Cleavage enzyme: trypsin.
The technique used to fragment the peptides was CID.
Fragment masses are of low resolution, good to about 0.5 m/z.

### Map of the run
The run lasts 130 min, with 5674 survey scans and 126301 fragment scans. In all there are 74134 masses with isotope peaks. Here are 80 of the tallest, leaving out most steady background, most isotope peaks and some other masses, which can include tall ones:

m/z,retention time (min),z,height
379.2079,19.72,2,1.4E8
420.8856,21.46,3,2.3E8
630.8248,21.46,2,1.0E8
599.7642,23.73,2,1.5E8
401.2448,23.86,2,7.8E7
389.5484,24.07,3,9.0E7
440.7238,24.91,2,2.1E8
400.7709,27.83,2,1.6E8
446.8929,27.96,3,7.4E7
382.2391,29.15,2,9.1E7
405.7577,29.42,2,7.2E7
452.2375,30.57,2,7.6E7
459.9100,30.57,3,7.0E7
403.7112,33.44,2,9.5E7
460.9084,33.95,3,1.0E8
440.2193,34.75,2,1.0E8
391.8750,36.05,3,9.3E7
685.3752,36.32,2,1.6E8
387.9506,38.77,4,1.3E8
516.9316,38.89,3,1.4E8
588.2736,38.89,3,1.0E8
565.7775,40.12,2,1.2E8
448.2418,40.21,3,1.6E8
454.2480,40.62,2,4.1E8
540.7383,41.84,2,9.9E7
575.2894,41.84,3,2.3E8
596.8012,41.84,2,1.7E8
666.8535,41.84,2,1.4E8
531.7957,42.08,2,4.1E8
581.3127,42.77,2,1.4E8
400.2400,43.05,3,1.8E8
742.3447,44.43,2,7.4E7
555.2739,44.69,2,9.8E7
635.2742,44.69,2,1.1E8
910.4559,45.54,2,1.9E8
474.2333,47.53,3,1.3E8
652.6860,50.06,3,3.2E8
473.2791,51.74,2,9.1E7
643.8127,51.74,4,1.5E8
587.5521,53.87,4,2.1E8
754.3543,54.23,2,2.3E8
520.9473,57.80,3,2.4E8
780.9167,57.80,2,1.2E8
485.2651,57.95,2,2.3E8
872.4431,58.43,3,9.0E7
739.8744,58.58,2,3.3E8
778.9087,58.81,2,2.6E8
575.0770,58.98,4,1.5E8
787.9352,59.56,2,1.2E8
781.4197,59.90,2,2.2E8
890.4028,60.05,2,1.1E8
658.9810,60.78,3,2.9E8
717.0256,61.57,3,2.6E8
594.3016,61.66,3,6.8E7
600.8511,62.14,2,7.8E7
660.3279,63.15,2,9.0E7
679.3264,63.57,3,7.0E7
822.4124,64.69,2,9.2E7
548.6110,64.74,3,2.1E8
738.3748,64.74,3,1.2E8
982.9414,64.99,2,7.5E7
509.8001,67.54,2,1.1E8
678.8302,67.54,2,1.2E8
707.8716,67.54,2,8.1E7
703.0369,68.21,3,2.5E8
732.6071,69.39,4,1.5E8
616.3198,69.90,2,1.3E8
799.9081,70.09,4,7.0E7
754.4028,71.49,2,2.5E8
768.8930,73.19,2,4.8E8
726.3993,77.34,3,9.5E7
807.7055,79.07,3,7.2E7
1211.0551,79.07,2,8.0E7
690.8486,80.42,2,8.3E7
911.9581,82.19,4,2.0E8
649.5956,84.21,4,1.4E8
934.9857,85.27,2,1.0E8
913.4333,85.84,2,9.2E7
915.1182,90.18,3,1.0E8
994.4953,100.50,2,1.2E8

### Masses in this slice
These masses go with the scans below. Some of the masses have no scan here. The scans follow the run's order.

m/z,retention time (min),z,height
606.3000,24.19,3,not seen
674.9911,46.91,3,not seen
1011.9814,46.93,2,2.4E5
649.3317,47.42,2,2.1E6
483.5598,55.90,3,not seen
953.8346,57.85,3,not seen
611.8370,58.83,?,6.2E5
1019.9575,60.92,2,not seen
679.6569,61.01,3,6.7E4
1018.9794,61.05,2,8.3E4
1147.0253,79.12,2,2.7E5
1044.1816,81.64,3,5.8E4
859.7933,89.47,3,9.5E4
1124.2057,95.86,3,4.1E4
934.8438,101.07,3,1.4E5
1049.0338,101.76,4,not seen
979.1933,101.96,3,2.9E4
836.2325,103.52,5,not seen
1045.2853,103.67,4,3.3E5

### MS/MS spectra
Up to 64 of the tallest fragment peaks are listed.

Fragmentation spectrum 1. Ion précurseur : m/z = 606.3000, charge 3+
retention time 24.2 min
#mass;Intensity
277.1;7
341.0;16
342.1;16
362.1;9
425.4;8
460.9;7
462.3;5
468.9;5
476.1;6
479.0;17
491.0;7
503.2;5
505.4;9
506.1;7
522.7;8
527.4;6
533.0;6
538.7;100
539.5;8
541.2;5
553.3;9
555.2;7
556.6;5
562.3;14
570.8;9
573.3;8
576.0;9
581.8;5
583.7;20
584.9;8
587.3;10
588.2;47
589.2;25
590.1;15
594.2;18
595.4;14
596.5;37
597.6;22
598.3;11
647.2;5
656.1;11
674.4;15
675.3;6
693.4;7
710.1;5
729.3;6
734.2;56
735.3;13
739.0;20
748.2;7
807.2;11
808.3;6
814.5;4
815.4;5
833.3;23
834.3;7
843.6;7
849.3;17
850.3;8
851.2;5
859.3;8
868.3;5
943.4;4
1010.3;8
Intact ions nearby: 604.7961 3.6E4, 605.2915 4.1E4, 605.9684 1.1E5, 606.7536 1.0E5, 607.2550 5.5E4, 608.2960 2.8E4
Fragment ions:
748.2  y6+
849.3  y7+
503.2  y9++
674.4  y13++
739.0  y14++
538.7  y15+++
868.3  b9+
850.3  y7+ isotope
Possible identities:
#1 MAHEGALTGVTTDQKEK with an M+1 precursor	low

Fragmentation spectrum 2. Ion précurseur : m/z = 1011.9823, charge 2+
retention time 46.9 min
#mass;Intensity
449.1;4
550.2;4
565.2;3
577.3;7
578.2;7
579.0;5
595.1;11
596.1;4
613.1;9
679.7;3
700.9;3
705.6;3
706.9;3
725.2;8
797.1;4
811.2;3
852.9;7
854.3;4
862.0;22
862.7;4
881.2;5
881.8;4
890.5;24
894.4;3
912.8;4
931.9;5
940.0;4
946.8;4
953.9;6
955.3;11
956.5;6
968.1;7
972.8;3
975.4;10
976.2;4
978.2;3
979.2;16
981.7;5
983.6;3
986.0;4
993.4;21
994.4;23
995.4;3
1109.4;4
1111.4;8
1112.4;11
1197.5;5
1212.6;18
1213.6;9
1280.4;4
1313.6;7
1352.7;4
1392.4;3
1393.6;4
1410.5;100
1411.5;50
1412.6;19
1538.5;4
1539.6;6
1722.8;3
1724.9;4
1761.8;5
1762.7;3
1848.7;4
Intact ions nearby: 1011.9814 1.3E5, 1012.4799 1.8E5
Fragment ions:
565.2  y5+
725.2  y6+
854.3  y7+
955.3  y8+
1111.4  y10+
1212.6  y11+
1313.6  y12+
1410.5  y13+
1722.8  y16+
862.0  y16++
890.5  y17++
940.0  y18++
613.1  b7+
811.2  b9+
1848.7  b19+
1393.6  y13-NH3+
595.1  b7-H2O+
894.4  b10-H2O+
993.4  b11-H2O+
1280.4  b14-H2O+
994.4  b11-NH3+ or y9-H2O+
956.5  y8+ isotope
1213.6  y11+ isotope
1411.5  y13+ isotope
Possible identities:
#1 SGVGPSQPTTVGTEC[Carbamidomethyl]GFVSR	very high

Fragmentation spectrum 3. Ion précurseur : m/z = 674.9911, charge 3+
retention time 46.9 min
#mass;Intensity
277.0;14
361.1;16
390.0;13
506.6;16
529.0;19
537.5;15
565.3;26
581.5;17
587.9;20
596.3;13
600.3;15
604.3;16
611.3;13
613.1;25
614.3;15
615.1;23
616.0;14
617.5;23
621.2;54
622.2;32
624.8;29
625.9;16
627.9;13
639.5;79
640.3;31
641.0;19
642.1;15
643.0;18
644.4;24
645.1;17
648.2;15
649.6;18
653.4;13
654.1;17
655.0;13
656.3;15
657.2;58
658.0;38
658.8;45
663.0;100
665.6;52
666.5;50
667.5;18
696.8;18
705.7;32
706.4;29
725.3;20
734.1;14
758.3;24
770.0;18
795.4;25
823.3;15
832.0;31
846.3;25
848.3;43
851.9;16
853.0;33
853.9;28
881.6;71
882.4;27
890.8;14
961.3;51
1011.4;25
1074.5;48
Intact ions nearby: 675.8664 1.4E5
Same neutral mass as scan 2, in a different charge state and at about the same time. The peaks in common include scan 2's b7+, y5+ and y6+.
Fragment ions:
361.1  y3+
565.3  y5+
725.3  y6+
657.2  y12++
705.7  y13++
770.0  y14++
613.1  b7+
1011.4  b11+
758.3  b16++
832.0  b17++
881.6  b18++
506.6  y9++ or b11++
Possible identities:
#1 SGVGPSQPTTVGTEC[Carbamidomethyl]GFVSR	high

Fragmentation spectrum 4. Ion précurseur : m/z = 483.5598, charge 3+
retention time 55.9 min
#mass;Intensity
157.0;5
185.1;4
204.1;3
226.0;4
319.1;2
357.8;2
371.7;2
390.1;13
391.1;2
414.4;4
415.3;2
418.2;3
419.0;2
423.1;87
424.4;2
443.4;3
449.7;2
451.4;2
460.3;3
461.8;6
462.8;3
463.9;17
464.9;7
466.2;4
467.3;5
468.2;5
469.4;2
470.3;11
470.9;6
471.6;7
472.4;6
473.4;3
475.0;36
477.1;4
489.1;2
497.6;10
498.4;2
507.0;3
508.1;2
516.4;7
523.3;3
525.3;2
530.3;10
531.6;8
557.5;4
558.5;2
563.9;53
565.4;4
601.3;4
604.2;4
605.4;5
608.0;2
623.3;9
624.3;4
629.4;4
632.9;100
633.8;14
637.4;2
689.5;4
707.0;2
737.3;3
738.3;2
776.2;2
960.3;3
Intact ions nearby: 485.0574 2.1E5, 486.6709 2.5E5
Fragment ions:
204.1  y2+
390.1  y4+
604.2  y6+
632.9  y11++
185.1  b2+
423.1  b7++
960.3  b8+
530.3  b9++
623.3  b11++
391.1  y4+ isotope
Possible identities:
#1 ALWHFSCDVADGK	very high

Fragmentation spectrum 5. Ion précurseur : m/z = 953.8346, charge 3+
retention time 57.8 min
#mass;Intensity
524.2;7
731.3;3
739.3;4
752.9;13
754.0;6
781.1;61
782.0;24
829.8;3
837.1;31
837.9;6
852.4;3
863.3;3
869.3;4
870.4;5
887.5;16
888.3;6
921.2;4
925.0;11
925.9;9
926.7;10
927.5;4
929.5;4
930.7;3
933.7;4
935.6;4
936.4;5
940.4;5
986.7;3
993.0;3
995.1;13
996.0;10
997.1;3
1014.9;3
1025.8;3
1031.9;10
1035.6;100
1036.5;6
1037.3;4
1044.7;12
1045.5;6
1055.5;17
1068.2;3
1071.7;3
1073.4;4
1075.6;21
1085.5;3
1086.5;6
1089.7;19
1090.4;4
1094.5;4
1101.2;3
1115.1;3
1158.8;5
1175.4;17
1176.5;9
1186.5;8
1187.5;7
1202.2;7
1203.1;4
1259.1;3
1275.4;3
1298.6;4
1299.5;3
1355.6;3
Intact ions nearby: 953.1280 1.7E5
Fragment ions:
940.4  y9+
752.9  y15++
837.1  y17++
1094.5  y22++
1259.1  y25++
870.4  b9+
1086.5  b11+
1355.6  b14+
925.0  b19++
1044.7  b22++
1101.2  b23++
1035.6  b22-H2O++
887.5  y18++ or y27+++
Possible identities:
#1 LSAAISEVVSQ[Deamidated]TPAPSTHAAAPLPGTEQK	low
#2 LSAAISEVVSQTPAPSTHAAAPLPGTEQK with an M+1 precursor	very low

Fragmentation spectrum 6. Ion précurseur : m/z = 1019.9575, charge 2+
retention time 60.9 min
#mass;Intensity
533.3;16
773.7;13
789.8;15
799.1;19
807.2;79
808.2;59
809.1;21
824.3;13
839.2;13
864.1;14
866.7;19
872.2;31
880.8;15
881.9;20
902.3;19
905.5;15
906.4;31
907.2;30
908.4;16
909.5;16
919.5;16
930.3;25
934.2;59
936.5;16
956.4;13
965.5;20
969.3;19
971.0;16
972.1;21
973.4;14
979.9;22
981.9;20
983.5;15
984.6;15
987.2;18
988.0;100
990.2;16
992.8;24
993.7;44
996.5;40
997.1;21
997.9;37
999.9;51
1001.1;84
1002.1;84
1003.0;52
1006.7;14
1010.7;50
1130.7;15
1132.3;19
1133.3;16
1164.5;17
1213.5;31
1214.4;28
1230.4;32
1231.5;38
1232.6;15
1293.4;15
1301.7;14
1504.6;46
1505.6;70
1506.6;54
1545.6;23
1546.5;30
Fragment ions:
1293.4  y11+
1505.6  y13+
881.9  y15++
906.4  b7+
1132.3  b9+
1231.5  b10+
1504.6  b13+
1213.5  b10-H2O+
1010.7  parent-H2O++
1133.3  b9+ isotope
1232.6  b10+ isotope
1506.6  y13+ isotope
Possible identities:
#1 YLQQ[Deamidated]PDC[Carbamidomethyl]LLVGTN[Deamidated]MDNR	very low
#2 YLQ[Deamidated]QPDC[Carbamidomethyl]LLVGTN[Deamidated]MDNR	very low
#3 YLQQ[Deamidated]PDC[Carbamidomethyl]LLVGTNMDN[Deamidated]R	very low
#4 YLQ[Deamidated]QPDC[Carbamidomethyl]LLVGTNMDN[Deamidated]R	very low

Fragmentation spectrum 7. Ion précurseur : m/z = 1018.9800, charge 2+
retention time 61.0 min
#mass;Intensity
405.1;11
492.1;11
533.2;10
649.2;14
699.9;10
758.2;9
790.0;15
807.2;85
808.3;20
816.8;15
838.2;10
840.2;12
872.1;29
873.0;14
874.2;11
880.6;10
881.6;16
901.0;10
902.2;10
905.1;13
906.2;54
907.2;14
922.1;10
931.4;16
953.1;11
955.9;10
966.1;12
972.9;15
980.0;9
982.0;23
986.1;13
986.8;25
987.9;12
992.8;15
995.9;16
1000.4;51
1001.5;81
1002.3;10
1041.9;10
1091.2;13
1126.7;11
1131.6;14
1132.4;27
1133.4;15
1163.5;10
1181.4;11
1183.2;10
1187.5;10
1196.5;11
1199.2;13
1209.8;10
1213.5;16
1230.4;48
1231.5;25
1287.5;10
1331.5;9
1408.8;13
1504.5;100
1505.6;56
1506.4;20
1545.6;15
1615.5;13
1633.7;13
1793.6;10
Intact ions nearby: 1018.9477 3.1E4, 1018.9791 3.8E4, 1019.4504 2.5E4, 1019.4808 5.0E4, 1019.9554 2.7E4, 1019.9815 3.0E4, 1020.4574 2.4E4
Fragment ions:
649.2  y5+
807.2  y7+
906.2  y8+
1132.4  y10+
1504.5  y13+
816.8  y14++
405.1  b3+
533.2  b4+
905.1  b7+
1131.6  b9+
1230.4  b10+
1287.5  b11+
1633.7  b14+
1000.4  b8-H2O+
1213.5  b10-NH3+
808.3  y7+ isotope
907.2  y8+ isotope
1133.4  y10+ isotope
1231.5  b10+ isotope
1505.6  y13+ isotope
Possible identities:
#1 YLQQPDC[Carbamidomethyl]LLVGTNMDNR	very high

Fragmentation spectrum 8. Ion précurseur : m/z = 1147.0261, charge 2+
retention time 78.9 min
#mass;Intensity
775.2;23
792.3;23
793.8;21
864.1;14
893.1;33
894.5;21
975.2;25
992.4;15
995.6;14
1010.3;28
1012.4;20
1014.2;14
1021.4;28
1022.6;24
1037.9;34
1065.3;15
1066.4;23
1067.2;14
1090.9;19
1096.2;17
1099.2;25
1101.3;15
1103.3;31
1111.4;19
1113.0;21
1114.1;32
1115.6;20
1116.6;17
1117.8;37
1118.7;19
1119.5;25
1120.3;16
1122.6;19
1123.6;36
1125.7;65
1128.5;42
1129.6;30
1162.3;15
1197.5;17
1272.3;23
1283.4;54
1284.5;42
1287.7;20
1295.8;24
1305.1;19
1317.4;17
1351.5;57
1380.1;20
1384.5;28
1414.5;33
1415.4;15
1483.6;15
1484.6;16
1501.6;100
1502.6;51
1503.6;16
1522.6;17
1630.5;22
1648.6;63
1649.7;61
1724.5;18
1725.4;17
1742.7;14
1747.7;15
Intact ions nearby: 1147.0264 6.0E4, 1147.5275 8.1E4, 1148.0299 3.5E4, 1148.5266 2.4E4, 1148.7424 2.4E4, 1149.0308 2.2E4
Fragment ions:
792.3  y6+
1021.4  y8+
1283.4  y10+
1414.5  y11+
1501.6  y12+
1648.6  y13+
1747.7  y14+
1111.4  y19++
1010.3  b10+
1272.3  b12+
1742.7  b16+
1119.5  y9-NH3+
775.2  b8-NH3+ or y6-NH3+
1483.6  y12-H2O+ or b14-H2O+
1120.3  y9-NH3+ isotope
1284.5  y10+ isotope
1415.4  y11+ isotope
1502.6  y12+ isotope
1649.7  y13+ isotope
Possible identities:
#1 AEGSSNVFSMFDQTQIQEFK	very high

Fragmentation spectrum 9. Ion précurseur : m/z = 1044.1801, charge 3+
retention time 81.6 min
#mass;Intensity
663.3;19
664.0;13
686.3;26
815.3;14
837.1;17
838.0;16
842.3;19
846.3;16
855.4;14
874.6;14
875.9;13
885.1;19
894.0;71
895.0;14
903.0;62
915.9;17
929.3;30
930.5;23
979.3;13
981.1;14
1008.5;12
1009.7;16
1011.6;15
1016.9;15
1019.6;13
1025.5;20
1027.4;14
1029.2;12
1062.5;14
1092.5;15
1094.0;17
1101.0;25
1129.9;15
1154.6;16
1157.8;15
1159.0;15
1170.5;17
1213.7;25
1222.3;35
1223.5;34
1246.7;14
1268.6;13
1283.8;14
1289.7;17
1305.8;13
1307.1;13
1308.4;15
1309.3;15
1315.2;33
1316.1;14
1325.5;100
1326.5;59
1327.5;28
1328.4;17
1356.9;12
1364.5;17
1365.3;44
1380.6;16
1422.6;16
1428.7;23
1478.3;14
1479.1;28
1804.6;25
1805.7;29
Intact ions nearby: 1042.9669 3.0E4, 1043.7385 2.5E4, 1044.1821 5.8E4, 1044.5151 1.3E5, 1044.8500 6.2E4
Fragment ions:
686.3  y6+
815.3  y7+
929.3  y8+
1325.5  y12+
663.3  y12++
1094.0  y19++
1422.6  y25++
846.3  b15++
1804.6  b16+
903.0  b16++
1101.0  b20++
1222.3  b22++
1315.2  b24++
1364.5  b25++
1428.7  b26++
1478.3  b27++
894.0  b16-H2O++
1213.7  b22-H2O++
1326.5  y12+ isotope
1805.7  b16+ isotope
Possible identities:
#1 NGNPVAEN[Deamidated]FRVEEFSLPDALNEGQVQVR with an M+1 precursor	low
#2 NGNPVAENFRVEEFSLPDALN[Deamidated]EGQVQVR with an M+1 precursor	very low

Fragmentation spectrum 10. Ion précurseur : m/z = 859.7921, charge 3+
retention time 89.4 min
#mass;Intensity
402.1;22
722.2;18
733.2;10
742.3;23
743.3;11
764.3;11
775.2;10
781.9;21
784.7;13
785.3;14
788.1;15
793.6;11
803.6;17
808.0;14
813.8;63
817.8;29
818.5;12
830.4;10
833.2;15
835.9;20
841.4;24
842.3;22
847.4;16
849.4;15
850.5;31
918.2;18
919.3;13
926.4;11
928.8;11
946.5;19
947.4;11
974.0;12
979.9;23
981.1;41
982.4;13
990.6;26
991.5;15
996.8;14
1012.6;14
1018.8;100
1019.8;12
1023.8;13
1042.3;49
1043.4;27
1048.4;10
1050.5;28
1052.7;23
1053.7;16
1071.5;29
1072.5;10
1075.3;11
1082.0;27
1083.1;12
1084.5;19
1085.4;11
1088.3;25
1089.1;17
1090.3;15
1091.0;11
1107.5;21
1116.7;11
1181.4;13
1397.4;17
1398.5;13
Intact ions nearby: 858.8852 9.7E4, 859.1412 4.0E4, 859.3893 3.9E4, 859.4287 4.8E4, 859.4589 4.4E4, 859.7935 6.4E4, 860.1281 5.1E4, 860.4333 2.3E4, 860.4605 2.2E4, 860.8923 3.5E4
Fragment ions: no assignments
Possible identities: none found

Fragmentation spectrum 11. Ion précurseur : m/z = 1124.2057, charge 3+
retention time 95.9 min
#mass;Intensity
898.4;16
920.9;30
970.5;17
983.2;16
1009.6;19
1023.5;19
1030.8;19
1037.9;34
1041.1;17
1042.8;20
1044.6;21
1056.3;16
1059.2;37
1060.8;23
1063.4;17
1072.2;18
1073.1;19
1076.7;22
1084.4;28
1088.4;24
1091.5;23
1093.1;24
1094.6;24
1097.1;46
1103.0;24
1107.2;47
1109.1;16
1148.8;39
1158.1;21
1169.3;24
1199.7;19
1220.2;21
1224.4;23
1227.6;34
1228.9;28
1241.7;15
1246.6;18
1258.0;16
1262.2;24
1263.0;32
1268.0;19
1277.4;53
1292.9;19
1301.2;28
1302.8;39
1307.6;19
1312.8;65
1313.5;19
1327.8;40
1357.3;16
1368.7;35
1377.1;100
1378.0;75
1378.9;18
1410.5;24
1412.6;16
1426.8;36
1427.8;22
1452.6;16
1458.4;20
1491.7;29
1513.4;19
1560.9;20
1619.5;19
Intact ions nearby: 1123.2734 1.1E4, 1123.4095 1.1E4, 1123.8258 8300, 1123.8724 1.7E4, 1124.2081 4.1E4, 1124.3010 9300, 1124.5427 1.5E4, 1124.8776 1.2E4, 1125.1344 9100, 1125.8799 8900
Fragment ions:
1094.6  y10+
1302.8  y12+
920.9  y16++
970.5  y17++
1148.8  y20++
1262.2  y22++
1312.8  y23++
1377.1  y24++
1426.8  y25++
1103.0  b18++
1513.4  b26++
1313.5  b11-H2O+
1412.6  b12-H2O+
Possible identities:
#1 EMQEVETNLQEVVFDYLHATAYQNTALGR with an M+1 precursor	high

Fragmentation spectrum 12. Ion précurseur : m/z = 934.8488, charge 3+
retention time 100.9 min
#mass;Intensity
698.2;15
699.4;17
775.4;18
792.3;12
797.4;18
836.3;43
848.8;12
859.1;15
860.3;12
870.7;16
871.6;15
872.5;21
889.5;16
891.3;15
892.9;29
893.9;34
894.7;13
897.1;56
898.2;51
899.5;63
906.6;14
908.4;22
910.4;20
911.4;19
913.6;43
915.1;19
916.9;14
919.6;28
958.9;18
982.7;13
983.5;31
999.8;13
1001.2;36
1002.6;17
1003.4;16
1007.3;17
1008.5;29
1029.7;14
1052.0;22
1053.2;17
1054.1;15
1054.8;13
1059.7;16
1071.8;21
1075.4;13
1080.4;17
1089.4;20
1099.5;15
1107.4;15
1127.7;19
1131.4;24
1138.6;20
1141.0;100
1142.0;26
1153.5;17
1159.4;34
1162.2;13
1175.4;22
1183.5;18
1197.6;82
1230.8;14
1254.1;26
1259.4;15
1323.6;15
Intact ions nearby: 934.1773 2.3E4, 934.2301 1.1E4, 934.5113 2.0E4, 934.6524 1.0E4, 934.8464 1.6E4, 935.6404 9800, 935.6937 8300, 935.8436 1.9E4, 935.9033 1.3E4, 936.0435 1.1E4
Fragment ions:
797.4  y7+
908.4  b9+
Possible identities:
#1 FFLLCGLGGIISCGTTHTALVPLDLIK	low

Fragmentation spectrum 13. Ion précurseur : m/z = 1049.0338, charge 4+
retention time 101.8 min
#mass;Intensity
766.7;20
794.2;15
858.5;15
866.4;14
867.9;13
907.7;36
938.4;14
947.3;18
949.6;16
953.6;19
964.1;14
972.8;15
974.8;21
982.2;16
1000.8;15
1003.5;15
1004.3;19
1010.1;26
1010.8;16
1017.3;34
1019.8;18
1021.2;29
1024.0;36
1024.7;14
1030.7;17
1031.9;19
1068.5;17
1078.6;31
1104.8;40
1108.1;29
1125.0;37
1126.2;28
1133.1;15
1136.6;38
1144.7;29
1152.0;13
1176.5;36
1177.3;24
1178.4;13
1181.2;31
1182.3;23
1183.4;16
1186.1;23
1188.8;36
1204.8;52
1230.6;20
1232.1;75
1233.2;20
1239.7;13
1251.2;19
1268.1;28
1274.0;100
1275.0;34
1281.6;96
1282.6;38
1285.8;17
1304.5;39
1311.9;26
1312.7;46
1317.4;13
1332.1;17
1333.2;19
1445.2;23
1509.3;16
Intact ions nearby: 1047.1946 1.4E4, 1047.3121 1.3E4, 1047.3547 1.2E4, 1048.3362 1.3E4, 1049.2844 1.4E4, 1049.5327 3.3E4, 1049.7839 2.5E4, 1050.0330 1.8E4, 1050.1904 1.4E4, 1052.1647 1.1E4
Fragment ions:
1176.5  y10+
1304.5  y11+
858.5  y15++
1125.0  y19++
1232.1  y21++
1281.6  y22++
1078.6  y27+++
1274.0  y33+++
1030.7  b18++
1239.7  b21++
1332.1  b23++
1445.2  b25++
1509.3  b26++
1177.3  y10+ isotope
Possible identities:
#1 M[Oxidation]LLADQGQSWKEEVVTIDTWMQGLLKPTC[Carbamidomethyl]LYGQLPK	very high

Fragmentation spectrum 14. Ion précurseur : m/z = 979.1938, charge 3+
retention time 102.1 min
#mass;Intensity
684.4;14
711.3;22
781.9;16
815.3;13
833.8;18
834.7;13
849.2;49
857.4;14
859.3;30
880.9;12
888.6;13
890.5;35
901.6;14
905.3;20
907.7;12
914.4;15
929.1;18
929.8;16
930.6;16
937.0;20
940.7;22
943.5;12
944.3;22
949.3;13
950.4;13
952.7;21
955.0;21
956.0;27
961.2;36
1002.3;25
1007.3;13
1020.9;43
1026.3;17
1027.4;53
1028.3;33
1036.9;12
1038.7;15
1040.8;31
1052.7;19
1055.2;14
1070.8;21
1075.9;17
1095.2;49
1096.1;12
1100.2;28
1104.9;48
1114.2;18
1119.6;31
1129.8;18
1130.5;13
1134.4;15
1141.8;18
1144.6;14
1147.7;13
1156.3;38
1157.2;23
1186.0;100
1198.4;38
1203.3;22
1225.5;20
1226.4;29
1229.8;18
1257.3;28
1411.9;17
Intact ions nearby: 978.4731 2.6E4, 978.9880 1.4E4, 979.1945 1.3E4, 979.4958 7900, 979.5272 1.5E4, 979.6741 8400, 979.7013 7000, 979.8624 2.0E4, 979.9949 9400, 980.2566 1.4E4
Fragment ions:
859.3  y8+
1156.3  y11+
905.3  y17++
1225.5  b12+
833.8  b16++
890.5  b17++
955.0  y18++ or b18++
1027.4  y10+ or b10+
1157.2  y11+ isotope
Possible identities:
#1 FAPAEQVQGVVVTLLNLEPAPGFTANPR	low

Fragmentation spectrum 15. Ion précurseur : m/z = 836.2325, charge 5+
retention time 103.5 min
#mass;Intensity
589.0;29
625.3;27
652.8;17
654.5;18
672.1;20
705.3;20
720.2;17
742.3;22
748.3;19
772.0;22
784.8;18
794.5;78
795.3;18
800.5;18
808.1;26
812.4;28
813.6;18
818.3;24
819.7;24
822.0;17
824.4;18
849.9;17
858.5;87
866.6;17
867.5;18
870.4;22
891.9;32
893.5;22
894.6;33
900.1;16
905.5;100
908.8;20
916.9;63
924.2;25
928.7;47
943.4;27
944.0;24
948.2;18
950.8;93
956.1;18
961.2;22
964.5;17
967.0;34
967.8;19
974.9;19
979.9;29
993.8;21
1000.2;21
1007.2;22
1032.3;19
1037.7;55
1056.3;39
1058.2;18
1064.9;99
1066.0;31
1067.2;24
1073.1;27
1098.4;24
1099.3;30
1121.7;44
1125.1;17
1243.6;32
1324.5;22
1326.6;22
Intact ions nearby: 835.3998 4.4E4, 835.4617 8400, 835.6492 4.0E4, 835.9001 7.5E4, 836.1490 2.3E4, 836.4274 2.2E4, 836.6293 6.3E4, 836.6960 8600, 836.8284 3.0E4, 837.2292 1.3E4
Fragment ions:
705.3  y6+
589.0  y10++
794.5  y14++
924.2  y16++
1125.1  y19++
1073.1  b19++
1324.5  b23++
800.5  y7-H2O+
Possible identities:
#1 MLLADQGQSWKEEVVTIDTWMQGLLKPTC[Carbamidomethyl]LYGQLPK	high

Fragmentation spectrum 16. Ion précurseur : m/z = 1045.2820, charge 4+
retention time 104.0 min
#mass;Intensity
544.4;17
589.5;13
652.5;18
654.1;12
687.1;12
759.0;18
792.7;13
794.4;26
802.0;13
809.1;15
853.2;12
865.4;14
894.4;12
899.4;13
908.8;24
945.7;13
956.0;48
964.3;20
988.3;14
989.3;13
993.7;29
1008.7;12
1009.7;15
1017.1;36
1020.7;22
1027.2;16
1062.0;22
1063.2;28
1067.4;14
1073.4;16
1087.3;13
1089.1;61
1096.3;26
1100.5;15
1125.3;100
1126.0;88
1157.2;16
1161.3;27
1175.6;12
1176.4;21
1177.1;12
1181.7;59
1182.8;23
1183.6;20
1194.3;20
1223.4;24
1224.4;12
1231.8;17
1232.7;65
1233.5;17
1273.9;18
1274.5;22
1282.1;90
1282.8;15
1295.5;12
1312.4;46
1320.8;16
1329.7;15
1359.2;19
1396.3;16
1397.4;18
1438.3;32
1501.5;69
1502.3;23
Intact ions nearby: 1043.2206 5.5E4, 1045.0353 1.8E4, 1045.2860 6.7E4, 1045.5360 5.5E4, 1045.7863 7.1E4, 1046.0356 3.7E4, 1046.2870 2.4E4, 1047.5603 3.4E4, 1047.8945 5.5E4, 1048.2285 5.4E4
Fragment ions:
1125.3  y19++
1181.7  y20++
1282.1  y22++
544.4  b5+
759.0  b13++
908.8  b16++
1073.4  b19++
1295.5  b22++
1501.5  b26++
1067.4  b28+++ or y18++
1231.8  b21++ or b32+++
Possible identities:
#1 MLLADQGQSWKEEVVTIDTWMQGLLKPTC[Carbamidomethyl]LYGQLPK with an M+1 precursor	low
#2 MLLADQGQ[Deamidated]SWKEEVVTIDTWMQGLLKPTC[Carbamidomethyl]LYGQLPK	very low
#3 MLLADQ[Deamidated]GQSWKEEVVTIDTWMQGLLKPTC[Carbamidomethyl]LYGQLPK	very low

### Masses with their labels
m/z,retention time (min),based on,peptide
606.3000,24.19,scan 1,MAHEGALTGVTTDQKEK with an M+1 precursor (only a guess)
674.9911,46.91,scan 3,SGVGPSQPTTVGTEC[Carbamidomethyl]GFVSR
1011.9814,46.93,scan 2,SGVGPSQPTTVGTEC[Carbamidomethyl]GFVSR
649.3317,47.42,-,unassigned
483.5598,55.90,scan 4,ALWHFSCDVADGK
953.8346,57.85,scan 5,LSAAISEVVSQ[Deamidated]TPAPSTHAAAPLPGTEQK (uncertain)
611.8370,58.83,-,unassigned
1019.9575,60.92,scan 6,YLQQ[Deamidated]PDC[Carbamidomethyl]LLVGTN[Deamidated]MDNR (only a guess)
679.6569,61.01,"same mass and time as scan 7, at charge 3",YLQQPDC[Carbamidomethyl]LLVGTNMDNR
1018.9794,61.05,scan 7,YLQQPDC[Carbamidomethyl]LLVGTNMDNR
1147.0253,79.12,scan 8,AEGSSNVFSMFDQTQIQEFK
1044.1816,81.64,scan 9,NGNPVAEN[Deamidated]FRVEEFSLPDALNEGQVQVR with an M+1 precursor (uncertain)
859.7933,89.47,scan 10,unassigned
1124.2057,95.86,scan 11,EMQEVETNLQEVVFDYLHATAYQNTALGR with an M+1 precursor
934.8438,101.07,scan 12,FFLLCGLGGIISCGTTHTALVPLDLIK (only a guess)
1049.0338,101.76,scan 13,M[Oxidation]LLADQGQSWKEEVVTIDTWMQGLLKPTC[Carbamidomethyl]LYGQLPK
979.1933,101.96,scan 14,FAPAEQVQGVVVTLLNLEPAPGFTANPR (uncertain)
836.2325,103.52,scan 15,MLLADQGQSWKEEVVTIDTWMQGLLKPTC[Carbamidomethyl]LYGQLPK
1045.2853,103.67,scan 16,MLLADQGQSWKEEVVTIDTWMQGLLKPTC[Carbamidomethyl]LYGQLPK with an M+1 precursor (uncertain)